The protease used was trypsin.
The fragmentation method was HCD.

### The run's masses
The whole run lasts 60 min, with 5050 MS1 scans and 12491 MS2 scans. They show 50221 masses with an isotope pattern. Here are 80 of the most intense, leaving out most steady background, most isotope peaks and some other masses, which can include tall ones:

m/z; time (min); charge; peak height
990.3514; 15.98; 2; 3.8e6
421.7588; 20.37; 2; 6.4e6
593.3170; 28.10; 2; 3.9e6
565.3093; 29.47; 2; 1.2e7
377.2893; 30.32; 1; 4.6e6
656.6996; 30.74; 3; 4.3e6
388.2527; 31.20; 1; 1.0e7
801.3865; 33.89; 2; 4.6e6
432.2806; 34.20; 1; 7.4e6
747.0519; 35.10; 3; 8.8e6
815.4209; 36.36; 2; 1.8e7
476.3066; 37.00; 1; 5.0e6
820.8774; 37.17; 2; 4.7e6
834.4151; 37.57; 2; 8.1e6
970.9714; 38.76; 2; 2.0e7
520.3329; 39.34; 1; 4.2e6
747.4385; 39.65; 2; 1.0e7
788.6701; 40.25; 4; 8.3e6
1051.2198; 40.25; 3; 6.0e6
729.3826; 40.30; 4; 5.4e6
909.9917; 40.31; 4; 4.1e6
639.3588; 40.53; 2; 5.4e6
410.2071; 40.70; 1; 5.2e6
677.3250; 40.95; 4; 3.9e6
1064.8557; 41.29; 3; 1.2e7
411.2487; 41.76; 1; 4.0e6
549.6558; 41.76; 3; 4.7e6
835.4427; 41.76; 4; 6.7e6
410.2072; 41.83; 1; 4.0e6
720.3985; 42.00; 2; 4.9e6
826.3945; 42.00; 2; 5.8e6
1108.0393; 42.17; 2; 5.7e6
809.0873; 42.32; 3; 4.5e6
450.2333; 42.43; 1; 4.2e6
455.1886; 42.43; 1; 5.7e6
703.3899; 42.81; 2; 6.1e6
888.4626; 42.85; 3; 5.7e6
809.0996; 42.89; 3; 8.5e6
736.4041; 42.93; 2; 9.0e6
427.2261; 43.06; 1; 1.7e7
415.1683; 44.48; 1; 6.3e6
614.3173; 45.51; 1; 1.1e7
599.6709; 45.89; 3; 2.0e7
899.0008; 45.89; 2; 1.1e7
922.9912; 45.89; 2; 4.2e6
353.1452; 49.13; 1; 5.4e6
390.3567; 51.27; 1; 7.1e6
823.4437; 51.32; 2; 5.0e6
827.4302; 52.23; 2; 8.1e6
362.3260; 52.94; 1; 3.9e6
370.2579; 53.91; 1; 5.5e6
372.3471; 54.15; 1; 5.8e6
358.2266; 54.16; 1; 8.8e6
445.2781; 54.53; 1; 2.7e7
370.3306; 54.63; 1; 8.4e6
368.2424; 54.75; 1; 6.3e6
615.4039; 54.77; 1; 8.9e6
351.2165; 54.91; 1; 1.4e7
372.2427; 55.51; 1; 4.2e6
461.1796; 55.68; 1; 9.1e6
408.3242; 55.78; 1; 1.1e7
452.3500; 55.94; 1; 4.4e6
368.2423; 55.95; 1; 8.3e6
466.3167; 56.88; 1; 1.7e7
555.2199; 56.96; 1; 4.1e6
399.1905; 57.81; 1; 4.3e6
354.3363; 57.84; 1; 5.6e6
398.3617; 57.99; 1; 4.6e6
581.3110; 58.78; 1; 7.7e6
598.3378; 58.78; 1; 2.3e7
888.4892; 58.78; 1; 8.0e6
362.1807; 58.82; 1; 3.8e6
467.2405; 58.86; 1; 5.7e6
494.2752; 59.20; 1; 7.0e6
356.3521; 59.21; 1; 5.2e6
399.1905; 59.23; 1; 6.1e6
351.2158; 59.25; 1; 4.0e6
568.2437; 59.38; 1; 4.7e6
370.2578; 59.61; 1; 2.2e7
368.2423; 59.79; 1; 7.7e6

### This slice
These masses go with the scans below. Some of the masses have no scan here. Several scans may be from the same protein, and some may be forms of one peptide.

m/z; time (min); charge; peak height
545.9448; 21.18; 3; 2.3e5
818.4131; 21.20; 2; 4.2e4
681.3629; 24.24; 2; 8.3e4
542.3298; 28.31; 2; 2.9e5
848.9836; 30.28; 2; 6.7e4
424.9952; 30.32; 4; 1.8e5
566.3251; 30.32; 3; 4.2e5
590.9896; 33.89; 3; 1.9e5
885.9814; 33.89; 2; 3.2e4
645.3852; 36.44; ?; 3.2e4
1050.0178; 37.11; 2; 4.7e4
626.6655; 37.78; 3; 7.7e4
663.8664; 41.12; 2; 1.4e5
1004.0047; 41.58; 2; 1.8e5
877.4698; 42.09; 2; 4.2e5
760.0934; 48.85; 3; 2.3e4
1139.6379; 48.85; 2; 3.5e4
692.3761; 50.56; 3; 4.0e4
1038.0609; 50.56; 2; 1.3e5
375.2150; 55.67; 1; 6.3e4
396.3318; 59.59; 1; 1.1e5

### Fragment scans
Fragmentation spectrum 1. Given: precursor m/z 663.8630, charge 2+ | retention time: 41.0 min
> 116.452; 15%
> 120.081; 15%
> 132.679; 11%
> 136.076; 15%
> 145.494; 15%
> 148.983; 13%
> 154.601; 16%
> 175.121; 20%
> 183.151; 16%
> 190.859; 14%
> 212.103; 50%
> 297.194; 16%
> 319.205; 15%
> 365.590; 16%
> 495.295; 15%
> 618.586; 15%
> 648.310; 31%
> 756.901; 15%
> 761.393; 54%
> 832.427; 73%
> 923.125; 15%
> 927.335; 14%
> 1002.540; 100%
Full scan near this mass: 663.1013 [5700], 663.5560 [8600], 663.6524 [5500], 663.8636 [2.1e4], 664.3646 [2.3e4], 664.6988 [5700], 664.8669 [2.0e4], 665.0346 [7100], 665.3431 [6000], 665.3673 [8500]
Peak labels: y1 175.12, y5 648.31, y6 761.39, y7 832.43, y9 1002.54, b3 212.10, b6 495.30
Candidates:
- GGPLGLALGTEWR - 0.99

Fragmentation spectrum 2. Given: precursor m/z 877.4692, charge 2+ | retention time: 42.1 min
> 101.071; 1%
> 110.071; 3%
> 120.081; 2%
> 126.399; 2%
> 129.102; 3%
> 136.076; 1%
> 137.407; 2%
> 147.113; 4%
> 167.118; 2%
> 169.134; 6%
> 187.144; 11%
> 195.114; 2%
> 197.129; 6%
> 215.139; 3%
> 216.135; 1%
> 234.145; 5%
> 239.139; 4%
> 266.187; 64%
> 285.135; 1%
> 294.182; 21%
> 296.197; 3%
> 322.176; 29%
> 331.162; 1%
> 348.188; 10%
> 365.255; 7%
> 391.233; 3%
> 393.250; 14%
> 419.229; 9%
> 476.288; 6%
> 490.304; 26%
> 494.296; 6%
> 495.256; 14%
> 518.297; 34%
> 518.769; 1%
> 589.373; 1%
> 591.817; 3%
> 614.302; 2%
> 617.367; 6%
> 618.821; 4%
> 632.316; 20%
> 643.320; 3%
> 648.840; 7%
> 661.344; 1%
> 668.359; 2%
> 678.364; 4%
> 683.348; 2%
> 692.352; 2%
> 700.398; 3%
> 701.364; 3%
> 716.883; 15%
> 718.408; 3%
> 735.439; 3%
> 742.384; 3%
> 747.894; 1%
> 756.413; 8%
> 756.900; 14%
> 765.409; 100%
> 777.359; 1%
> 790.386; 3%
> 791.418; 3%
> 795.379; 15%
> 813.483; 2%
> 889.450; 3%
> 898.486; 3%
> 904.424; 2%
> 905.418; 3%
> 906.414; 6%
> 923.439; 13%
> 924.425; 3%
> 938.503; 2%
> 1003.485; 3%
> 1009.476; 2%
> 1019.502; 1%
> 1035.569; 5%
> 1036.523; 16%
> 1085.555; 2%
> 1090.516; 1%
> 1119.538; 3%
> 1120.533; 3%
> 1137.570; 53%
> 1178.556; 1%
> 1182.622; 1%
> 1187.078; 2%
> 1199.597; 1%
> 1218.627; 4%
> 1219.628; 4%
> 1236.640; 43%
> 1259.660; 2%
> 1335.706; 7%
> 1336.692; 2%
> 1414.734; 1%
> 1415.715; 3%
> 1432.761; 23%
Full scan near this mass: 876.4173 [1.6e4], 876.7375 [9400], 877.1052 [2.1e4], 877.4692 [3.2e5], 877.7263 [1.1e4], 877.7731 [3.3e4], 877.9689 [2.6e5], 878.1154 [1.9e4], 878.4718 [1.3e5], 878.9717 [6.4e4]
Peak labels: y1 147.11, y2 234.15, y3 348.19, y4 495.26, y5 632.32, y6 795.38, y7 923.44, y8 1036.52, y8^2 518.77, y9 1137.57, y10 1236.64, y10^2 618.82, y11 1335.71, y11^2 668.36, y12 1432.76, y12^2 716.88, y13^2 765.41, b3 322.18, b4 419.23, b5 518.30, b6 617.37, b7 718.41, y1-H2O 129.10, y2-H2O 216.14, y3-NH3 331.16, y5-H2O 614.30, y7-NH3 906.41, y8-NH3 1019.50, y9-NH3 1120.53, y10-H2O 1218.63, y13-NH3^2 756.90, b7-H2O 700.40, b8-H2O 813.48, a2 197.13, a3 294.18, a4 391.23, a5 490.30, a6 589.37, internal-PP-CO 167.12, internal-TL-CO 187.14, internal-PP 195.11, internal-TL 215.14, internal-HF 285.14, internal-PVV 296.20, internal-PPVV 393.25, internal-PPVVT 494.30, imm. Q 101.07, imm. H 110.07, imm. F 120.08, imm. Y 136.08, y10-H2O M+1 1219.63
Candidates:
- (pyro)-QLPPVVTLQYHFNSK - 0.99

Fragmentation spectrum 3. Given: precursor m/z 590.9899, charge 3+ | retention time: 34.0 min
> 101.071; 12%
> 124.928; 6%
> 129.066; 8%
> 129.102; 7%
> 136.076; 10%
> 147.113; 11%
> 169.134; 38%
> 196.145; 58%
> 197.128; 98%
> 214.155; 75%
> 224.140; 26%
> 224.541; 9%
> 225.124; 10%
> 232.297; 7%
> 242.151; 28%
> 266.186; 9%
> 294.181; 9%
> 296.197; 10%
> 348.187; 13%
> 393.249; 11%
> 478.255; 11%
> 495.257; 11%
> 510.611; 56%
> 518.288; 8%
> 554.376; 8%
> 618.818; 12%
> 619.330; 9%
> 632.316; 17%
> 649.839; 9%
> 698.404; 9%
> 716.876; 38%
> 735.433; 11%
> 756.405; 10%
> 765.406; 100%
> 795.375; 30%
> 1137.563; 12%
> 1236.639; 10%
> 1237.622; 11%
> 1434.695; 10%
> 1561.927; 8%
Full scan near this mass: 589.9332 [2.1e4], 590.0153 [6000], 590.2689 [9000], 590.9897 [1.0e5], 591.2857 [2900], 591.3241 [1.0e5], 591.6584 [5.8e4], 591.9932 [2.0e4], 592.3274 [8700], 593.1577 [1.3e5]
Against scan 2, the neutral mass is about 17.02 Da heavier. Shared peaks include that scan's y4, y5, y6, y9, y10, y10^2, y12^2 and y13^2. Moved by the same mass: scan 2's b7 to 735.43.
Peak labels: y1 147.11, y3 348.19, y4 495.26, y5 632.32, y6 795.38, y9 1137.56, y10 1236.64, y10^2 618.82, y12^2 716.88, y12^3 478.26, y13^2 765.41, b2 242.15, b7 735.43, y1-H2O 129.10, y13-H2O^2 756.41, b2-H2O 224.14, b2-NH3 225.12, b5-NH3 518.29, a1 101.07, a2 214.16, internal-PV-CO 169.13, internal-PV 197.13, internal-PPV 294.18, internal-PVV 296.20, internal-PPVV 393.25, imm. Y 136.08
Candidates:
- QLPPVVTLQYHFNSK - 0.99

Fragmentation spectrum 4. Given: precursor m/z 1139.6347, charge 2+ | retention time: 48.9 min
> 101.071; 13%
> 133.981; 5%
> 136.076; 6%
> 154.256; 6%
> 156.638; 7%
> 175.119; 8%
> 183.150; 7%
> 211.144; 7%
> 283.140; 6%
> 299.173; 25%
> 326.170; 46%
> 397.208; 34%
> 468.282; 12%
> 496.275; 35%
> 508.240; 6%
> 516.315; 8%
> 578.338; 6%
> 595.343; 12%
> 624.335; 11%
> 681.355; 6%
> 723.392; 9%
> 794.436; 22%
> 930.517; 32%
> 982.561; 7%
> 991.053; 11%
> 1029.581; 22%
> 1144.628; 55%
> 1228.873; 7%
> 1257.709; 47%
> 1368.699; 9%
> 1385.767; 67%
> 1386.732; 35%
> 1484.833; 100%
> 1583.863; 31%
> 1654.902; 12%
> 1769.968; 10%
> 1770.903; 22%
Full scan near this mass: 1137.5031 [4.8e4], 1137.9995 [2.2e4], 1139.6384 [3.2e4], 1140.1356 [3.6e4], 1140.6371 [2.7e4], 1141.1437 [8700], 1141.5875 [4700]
Peak labels: y1 175.12, y4 516.32, y8 930.52, y9 1029.58, y10 1144.63, y11 1257.71, y12 1385.77, y13 1484.83, y16 1769.97, b3 299.17, b6 624.34, b8 794.44, internal-PL-CO 183.15, internal-PL 211.14, internal-GQP 283.14, internal-PLD 326.17, internal-PLDA 397.21, internal-PLDAV 496.28, internal-PLDAVV 595.34, imm. Q 101.07
Candidates:
- IGQPLDAVVQLDVATELLVER - 0.99

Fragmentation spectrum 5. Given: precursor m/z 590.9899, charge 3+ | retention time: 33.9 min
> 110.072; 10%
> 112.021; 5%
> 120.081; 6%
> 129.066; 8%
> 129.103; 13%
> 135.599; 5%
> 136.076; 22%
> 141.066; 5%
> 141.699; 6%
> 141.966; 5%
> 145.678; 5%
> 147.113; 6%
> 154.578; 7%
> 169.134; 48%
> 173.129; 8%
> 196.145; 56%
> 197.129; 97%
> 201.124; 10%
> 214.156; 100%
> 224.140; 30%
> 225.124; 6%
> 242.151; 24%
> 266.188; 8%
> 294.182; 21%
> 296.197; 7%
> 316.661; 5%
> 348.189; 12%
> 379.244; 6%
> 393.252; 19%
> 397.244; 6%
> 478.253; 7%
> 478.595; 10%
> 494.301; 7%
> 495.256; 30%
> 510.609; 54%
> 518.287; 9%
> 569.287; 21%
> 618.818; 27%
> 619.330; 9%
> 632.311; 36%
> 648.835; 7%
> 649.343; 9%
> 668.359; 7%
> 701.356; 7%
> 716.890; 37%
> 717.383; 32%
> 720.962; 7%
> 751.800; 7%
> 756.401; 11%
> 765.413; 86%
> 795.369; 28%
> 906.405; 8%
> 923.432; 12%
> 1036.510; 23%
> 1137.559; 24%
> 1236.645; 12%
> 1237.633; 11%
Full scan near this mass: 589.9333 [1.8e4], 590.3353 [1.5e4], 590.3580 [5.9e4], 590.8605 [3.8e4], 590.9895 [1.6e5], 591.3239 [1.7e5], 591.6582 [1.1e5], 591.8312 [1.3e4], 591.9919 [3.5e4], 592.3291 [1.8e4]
Same precursor as scan 3 and at about the same time. The peaks in common include that scan's y4, y5, y6, y9, y10, y10^2, y12^2 and y13^2.
Peak labels: y1 147.11, y3 348.19, y4 495.26, y5 632.31, y5^2 316.66, y6 795.37, y7 923.43, y8 1036.51, y9 1137.56, y9^2 569.29, y10 1236.65, y10^2 618.82, y11^2 668.36, y12^2 716.89, y13^2 765.41, y13^3 510.61, b2 242.15, y1-H2O 129.10, y7-NH3 906.41, y13-H2O^2 756.40, b2-H2O 224.14, b2-NH3 225.12, b5-NH3 518.29, a2 214.16, internal-PV-CO 169.13, internal-VT-CO 173.13, internal-PV 197.13, internal-VT 201.12, internal-PPV 294.18, internal-PVV 296.20, internal-PPVV 393.25, internal-PVVT 397.24, internal-PPVVT 494.30, imm. H 110.07, imm. F 120.08, imm. Y 136.08
Candidates:
- QLPPVVTLQYHFNSK - 0.99

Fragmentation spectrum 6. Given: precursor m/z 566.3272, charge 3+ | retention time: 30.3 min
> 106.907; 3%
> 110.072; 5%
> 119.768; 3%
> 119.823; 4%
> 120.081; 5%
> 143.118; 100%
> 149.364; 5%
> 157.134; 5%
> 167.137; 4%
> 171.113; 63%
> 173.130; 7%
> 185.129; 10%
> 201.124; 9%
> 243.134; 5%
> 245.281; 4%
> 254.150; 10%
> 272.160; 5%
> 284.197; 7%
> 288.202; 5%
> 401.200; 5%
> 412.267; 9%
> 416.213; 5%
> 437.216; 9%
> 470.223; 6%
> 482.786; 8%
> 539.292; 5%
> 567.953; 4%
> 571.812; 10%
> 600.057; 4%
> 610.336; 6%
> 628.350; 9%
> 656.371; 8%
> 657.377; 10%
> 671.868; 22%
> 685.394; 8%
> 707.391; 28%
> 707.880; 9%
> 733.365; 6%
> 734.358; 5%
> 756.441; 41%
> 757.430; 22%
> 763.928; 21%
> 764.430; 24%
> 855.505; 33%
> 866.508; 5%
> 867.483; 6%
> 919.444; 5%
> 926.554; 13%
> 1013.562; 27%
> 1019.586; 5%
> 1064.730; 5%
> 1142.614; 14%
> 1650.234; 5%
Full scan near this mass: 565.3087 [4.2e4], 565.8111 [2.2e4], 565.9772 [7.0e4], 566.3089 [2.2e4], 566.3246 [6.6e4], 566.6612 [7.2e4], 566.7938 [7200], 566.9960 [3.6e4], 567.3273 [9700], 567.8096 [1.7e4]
Peak labels: y3 412.27, y6 685.39, y7 756.44, y8 855.51, y9 926.55, y10 1013.56, y11 1142.61, y11^2 571.81, y12^2 628.35, y13^2 671.87, y14^2 707.39, y15^2 763.93, b2 171.11, b3 284.20, a2 143.12, internal-LA-CO 157.13, internal-SL-CO 173.13, internal-LA 185.13, internal-SL 201.12, internal-LE 243.13, internal-LAS-H2O 254.15, internal-LAS 272.16, internal-ASLE 401.20, imm. H 110.07, y15^2 M+1 764.43
Candidates:
- AVLASLESAVASSVHKK - 0.99

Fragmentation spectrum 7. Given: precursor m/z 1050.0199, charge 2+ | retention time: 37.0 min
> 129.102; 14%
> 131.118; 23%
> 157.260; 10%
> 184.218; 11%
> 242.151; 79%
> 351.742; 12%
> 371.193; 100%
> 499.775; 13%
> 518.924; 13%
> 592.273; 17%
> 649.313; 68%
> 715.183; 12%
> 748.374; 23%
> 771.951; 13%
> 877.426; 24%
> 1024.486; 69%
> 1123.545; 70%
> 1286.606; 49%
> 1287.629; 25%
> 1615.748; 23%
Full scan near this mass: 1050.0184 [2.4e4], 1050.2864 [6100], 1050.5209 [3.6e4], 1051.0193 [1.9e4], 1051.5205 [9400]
Peak labels: y6 649.31, y7 748.37, y8 877.43, y9 1024.49, y10 1123.55, y11 1286.61, y14 1615.75, b2 242.15, b3 371.19, y1-H2O 129.10
Candidates:
- LQELSNQYVFEVSNEATK - 0.99

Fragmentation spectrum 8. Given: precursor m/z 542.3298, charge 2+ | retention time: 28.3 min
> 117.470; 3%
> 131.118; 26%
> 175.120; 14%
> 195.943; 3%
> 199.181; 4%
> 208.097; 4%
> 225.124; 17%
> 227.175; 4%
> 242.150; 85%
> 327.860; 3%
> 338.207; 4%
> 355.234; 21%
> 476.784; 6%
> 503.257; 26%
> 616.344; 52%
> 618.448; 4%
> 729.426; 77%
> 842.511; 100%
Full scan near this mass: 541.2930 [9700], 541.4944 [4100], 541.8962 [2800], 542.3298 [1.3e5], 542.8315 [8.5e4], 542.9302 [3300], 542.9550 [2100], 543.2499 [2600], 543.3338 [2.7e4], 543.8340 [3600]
Peak labels: y1 175.12, y4 503.26, y5 616.34, y6 729.43, y7 842.51, b2 242.15, b3 355.23, y8-H2O^2 476.78, b2-NH3 225.12, b3-NH3 338.21, internal-II-CO 199.18, internal-II 227.18
Candidates:
- LQIIIAQER - 0.99

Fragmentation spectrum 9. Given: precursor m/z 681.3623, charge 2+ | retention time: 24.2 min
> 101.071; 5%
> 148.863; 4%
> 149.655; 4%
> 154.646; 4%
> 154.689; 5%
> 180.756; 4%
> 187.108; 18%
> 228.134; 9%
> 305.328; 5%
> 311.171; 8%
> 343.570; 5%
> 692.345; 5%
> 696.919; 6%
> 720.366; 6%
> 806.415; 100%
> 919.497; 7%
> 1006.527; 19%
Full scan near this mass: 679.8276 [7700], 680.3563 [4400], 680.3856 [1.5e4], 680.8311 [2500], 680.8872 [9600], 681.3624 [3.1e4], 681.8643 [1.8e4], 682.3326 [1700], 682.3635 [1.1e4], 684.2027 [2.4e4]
Peak labels: y7 806.42, y8 919.50, y9 1006.53, b3 228.13, y6-NH3 692.35, a2 101.07
Candidates:
- AGVQSLPSGVQYR - 0.90

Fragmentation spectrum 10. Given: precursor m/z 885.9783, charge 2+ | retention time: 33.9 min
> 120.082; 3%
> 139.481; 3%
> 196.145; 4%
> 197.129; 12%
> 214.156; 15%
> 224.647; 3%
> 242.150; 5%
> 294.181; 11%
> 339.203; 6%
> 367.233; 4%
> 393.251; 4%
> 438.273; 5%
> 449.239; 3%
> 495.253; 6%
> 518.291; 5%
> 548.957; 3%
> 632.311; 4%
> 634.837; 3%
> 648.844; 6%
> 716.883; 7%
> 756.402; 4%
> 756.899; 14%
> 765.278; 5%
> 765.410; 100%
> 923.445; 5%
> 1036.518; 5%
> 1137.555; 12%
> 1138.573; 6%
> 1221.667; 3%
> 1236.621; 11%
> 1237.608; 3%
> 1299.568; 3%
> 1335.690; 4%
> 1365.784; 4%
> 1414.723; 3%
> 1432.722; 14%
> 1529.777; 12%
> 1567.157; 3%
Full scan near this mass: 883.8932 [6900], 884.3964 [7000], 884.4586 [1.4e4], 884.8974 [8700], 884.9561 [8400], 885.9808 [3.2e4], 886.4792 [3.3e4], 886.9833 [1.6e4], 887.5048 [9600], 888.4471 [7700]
Same neutral mass as scan 3, in a different charge state and at about the same time. The peaks in common include that scan's b2, y4, y5, y9, y10, y12^2 and y13^2.
Peak labels: y4 495.25, y5 632.31, y7 923.45, y8 1036.52, y9 1137.56, y10 1236.62, y11 1335.69, y12^2 716.88, y13^2 765.41, b2 242.15, b3 339.20, y12-H2O 1414.72, y13-H2O^2 756.40, y13-NH3^2 756.90, b5-NH3 518.29, a2 214.16, internal-PV 197.13, internal-PPV 294.18, internal-PPVV 393.25, imm. F 120.08
Candidates:
- QLPPVVTLQYHFNSK - 0.99

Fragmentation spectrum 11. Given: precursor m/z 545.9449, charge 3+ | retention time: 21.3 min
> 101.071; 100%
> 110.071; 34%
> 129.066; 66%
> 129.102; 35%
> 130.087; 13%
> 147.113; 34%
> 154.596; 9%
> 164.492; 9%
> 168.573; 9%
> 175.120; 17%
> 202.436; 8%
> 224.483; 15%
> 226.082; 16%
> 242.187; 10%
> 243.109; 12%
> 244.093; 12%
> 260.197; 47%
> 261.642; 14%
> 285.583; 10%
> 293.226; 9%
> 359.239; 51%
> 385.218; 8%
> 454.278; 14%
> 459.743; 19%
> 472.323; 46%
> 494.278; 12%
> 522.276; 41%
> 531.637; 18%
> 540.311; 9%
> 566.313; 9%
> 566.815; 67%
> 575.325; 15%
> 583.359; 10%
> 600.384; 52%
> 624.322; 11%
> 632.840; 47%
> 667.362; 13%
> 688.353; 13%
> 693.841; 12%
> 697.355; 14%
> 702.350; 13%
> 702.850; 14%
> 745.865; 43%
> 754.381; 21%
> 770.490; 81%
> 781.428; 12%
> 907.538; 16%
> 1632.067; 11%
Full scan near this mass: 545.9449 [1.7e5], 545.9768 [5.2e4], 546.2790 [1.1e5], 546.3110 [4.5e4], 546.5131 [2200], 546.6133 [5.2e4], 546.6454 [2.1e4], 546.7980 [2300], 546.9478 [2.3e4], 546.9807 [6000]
Peak labels: y1 175.12, y3 359.24, y4 472.32, y5 600.38, y7 770.49, y8 907.54, y8^2 454.28, y10^2 575.33, y11^2 632.84, y12^2 697.36, y13^2 754.38, b2 129.07, b3 243.11, y5-NH3 583.36, y10-NH3^2 566.82, y11-NH3^2 624.32, y12-H2O^2 688.35, y13-NH3^2 745.87, b3-NH3 226.08, a2 101.07, internal-NE 244.09, imm. H 110.07
Candidates:
- GANEDQNHGIQIALR - 0.99

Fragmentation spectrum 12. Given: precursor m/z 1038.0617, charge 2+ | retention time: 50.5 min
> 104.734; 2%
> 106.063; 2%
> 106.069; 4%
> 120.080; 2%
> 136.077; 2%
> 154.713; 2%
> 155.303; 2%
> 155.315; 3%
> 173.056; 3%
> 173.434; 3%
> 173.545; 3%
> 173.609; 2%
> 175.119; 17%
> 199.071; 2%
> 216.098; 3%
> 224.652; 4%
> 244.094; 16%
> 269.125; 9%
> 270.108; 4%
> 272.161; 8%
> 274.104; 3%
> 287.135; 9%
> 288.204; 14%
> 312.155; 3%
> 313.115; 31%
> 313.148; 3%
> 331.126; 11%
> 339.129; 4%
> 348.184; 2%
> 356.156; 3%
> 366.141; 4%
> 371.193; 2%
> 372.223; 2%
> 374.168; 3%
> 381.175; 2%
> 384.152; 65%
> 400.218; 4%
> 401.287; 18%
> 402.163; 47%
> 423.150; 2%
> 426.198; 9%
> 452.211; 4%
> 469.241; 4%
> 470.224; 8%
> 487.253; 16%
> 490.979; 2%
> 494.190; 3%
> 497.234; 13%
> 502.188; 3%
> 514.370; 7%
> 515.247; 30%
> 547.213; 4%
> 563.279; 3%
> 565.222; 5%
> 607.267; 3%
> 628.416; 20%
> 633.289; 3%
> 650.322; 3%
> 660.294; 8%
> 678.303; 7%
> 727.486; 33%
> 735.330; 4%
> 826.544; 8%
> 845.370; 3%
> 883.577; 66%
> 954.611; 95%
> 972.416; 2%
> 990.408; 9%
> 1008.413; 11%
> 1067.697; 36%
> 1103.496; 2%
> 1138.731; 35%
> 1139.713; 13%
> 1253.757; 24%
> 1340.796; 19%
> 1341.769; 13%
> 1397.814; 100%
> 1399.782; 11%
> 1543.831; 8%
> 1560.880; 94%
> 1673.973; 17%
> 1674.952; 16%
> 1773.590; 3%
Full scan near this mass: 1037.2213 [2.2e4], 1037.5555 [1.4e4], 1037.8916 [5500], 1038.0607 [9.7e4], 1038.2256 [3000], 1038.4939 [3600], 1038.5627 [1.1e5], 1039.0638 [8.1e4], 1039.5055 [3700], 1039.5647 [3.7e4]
Peak labels: y1 175.12, y2 288.20, y3 401.29, y4 514.37, y5 628.42, y6 727.49, y7 826.54, y8 883.58, y9 954.61, y10 1067.70, y11 1138.73, y12 1253.76, y13 1340.80, y14 1397.81, y15 1560.88, y16 1673.97, b2 173.06, b3 244.09, b4 331.13, b5 402.16, b6 515.25, b7 678.30, b8 735.33, b4-H2O 313.12, b5-H2O 384.15, b6-H2O 497.23, b7-H2O 660.29, b11-H2O 990.41, b12-H2O 1103.50, a3 216.10, a5 374.17, a6 487.25, internal-SAI 272.16, internal-SDA 274.10, internal-GASA 287.14, internal-DAIA 371.19, internal-YGSD 423.15, imm. Y 136.08
Candidates:
- DGASAIYGSDAIAGVVNIILR - 0.99

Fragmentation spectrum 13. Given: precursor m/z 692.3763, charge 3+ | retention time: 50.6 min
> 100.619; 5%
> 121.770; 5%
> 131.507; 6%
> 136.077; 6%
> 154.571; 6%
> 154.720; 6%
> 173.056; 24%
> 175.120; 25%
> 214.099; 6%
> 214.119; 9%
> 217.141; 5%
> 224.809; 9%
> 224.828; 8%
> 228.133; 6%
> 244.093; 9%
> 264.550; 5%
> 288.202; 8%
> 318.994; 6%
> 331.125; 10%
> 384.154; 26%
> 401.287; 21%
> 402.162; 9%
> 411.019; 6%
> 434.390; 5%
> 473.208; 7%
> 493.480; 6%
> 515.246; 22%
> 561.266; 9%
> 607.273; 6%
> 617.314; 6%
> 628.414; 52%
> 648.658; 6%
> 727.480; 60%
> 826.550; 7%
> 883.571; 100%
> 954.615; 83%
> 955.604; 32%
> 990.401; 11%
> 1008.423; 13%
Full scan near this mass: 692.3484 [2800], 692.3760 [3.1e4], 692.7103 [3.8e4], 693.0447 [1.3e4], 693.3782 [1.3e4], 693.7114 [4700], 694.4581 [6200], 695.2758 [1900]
The same neutral mass as scan 12, at another charge and at about the same time. The peaks in common include scan 12's y1, y2, y3, y5, y6, y7, y8 and y9.
Peak labels: y1 175.12, y2 288.20, y3 401.29, y5 628.41, y6 727.48, y7 826.55, y8 883.57, y9 954.62, b2 173.06, b3 244.09, b4 331.13, b5 402.16, b6 515.25, b11 1008.42, b5-H2O 384.15, internal-VN 214.12, internal-NI 228.13, imm. Y 136.08
Candidates:
- DGASAIYGSDAIAGVVNIILR - 0.99

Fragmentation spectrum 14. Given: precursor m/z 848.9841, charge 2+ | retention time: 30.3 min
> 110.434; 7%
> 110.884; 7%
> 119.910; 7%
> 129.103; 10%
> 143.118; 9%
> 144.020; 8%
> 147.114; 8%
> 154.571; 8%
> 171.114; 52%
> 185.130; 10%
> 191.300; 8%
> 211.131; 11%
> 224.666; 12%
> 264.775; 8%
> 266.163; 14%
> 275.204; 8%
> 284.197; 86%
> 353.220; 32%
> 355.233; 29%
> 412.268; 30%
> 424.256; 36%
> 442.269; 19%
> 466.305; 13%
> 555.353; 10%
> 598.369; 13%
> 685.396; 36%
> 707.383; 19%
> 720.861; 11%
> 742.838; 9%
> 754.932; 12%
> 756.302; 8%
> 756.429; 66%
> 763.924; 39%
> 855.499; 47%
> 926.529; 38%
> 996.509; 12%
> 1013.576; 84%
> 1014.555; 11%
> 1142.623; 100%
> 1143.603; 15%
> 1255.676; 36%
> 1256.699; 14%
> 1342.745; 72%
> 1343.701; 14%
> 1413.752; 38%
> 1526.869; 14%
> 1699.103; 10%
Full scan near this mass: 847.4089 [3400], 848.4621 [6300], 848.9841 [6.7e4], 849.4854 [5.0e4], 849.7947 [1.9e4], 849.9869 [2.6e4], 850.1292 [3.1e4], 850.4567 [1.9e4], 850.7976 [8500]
The same neutral mass as scan 6, at another charge and at about the same time. Recurring here: that scan's y3, y6, y7, y8, y10, y11, y14^2 and y15^2.
Peak labels: y1 147.11, y2 275.20, y3 412.27, y5 598.37, y6 685.40, y7 756.43, y8 855.50, y9 926.53, y10 1013.58, y11 1142.62, y12 1255.68, y13 1342.75, y14 1413.75, y14^2 707.38, y15 1526.87, y15^2 763.92, b2 171.11, b3 284.20, b4 355.23, b5 442.27, b6 555.35, y1-H2O 129.10, y15-H2O^2 754.93, b5-H2O 424.26, a2 143.12, internal-LA 185.13, internal-HK 266.16
Candidates:
- AVLASLESAVASSVHKK - 0.99

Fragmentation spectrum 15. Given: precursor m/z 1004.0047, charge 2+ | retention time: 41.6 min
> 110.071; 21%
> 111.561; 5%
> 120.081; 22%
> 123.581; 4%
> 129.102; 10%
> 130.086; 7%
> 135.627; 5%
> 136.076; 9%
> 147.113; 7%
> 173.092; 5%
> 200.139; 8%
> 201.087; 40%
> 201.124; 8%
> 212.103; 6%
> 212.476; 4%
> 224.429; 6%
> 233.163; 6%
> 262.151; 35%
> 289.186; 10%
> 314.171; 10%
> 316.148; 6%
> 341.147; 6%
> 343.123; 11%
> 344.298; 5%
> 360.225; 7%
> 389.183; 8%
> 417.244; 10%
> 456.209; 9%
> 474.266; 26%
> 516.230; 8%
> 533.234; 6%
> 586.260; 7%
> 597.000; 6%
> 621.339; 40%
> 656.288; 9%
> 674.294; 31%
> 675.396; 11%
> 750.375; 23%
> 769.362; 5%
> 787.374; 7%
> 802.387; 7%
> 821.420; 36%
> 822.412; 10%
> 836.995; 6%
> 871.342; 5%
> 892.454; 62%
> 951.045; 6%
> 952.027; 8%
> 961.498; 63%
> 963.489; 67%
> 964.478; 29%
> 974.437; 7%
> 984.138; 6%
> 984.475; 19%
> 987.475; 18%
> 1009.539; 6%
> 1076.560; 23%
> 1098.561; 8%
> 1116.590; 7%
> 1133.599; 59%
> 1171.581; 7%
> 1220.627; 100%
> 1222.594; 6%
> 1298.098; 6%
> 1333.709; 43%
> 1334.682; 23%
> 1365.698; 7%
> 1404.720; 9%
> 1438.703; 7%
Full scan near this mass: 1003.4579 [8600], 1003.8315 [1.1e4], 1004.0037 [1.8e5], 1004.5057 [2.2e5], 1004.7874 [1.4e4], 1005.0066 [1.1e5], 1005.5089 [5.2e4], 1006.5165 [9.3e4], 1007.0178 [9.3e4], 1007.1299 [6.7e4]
Peak labels: y1 147.11, y3 289.19, y4 360.23, y5 417.24, y6 474.27, y7 621.34, y8 750.38, y9 821.42, y10 892.45, y11 963.49, y12 1076.56, y13 1133.60, y14 1220.63, y15 1333.71, b2 201.09, b3 314.17, b5 516.23, b7 674.29, b8 787.37, y1-H2O 129.10, y1-NH3 130.09, y2-H2O 200.14, y2-NH3 201.12, b7-H2O 656.29, b8-H2O 769.36, a2 173.09, internal-LSD 316.15, imm. F 120.08
Candidates:
- AELSDSALSGLAAAEFGGAAAK - 0.99

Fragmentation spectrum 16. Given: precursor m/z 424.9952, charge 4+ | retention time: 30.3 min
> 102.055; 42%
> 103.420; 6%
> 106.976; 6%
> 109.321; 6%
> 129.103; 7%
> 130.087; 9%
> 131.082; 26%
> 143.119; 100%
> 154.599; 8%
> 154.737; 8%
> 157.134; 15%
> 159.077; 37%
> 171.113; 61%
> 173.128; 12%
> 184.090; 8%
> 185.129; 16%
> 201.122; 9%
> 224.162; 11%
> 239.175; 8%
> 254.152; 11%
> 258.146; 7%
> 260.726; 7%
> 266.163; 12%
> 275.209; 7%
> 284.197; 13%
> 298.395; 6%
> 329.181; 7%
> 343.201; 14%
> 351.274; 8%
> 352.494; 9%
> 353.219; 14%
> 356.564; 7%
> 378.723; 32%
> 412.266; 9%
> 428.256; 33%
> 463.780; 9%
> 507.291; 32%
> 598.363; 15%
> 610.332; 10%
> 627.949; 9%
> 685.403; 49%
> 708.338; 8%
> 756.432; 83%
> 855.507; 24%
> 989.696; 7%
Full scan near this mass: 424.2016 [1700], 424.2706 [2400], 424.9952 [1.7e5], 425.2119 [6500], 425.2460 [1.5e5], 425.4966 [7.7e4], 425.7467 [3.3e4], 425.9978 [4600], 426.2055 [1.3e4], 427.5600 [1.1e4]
The same neutral mass as scan 14, in a different charge state and at about the same time. The peaks in common include that scan's b2, b3, y2, y3, y5, y6, y7 and y8.
Peak labels: y2 275.21, y3 412.27, y5 598.36, y6 685.40, y6^2 343.20, y7 756.43, y7^2 378.72, y8 855.51, y8^2 428.26, y9^2 463.78, y10^2 507.29, b2 171.11, b3 284.20, y1-H2O 129.10, y1-NH3 130.09, a2 143.12, internal-AS-CO 131.08, internal-LA-CO 157.13, internal-AS 159.08, internal-SL-CO 173.13, internal-LA 185.13, internal-SL 201.12, internal-SAV 258.15, internal-HK 266.16, internal-SAVA 329.18, imm. E 102.06
Candidates:
- AVLASLESAVASSVHKK - 0.99

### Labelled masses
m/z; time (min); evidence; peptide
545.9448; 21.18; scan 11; GANEDQNHGIQIALR
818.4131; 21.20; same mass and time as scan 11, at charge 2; GANEDQNHGIQIALR
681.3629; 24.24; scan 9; AGVQSLPSGVQYR
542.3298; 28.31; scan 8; LQIIIAQER
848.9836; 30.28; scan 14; AVLASLESAVASSVHKK
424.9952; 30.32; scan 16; AVLASLESAVASSVHKK
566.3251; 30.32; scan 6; AVLASLESAVASSVHKK
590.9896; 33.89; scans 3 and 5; QLPPVVTLQYHFNSK
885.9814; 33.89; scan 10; QLPPVVTLQYHFNSK
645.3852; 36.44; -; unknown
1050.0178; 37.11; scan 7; LQELSNQYVFEVSNEATK
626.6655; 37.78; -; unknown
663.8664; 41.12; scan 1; GGPLGLALGTEWR
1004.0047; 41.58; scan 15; AELSDSALSGLAAAEFGGAAAK
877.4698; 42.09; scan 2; (pyro)-QLPPVVTLQYHFNSK
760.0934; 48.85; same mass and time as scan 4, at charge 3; IGQPLDAVVQLDVATELLVER
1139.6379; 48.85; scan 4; IGQPLDAVVQLDVATELLVER
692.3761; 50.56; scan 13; DGASAIYGSDAIAGVVNIILR
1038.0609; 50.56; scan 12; DGASAIYGSDAIAGVVNIILR
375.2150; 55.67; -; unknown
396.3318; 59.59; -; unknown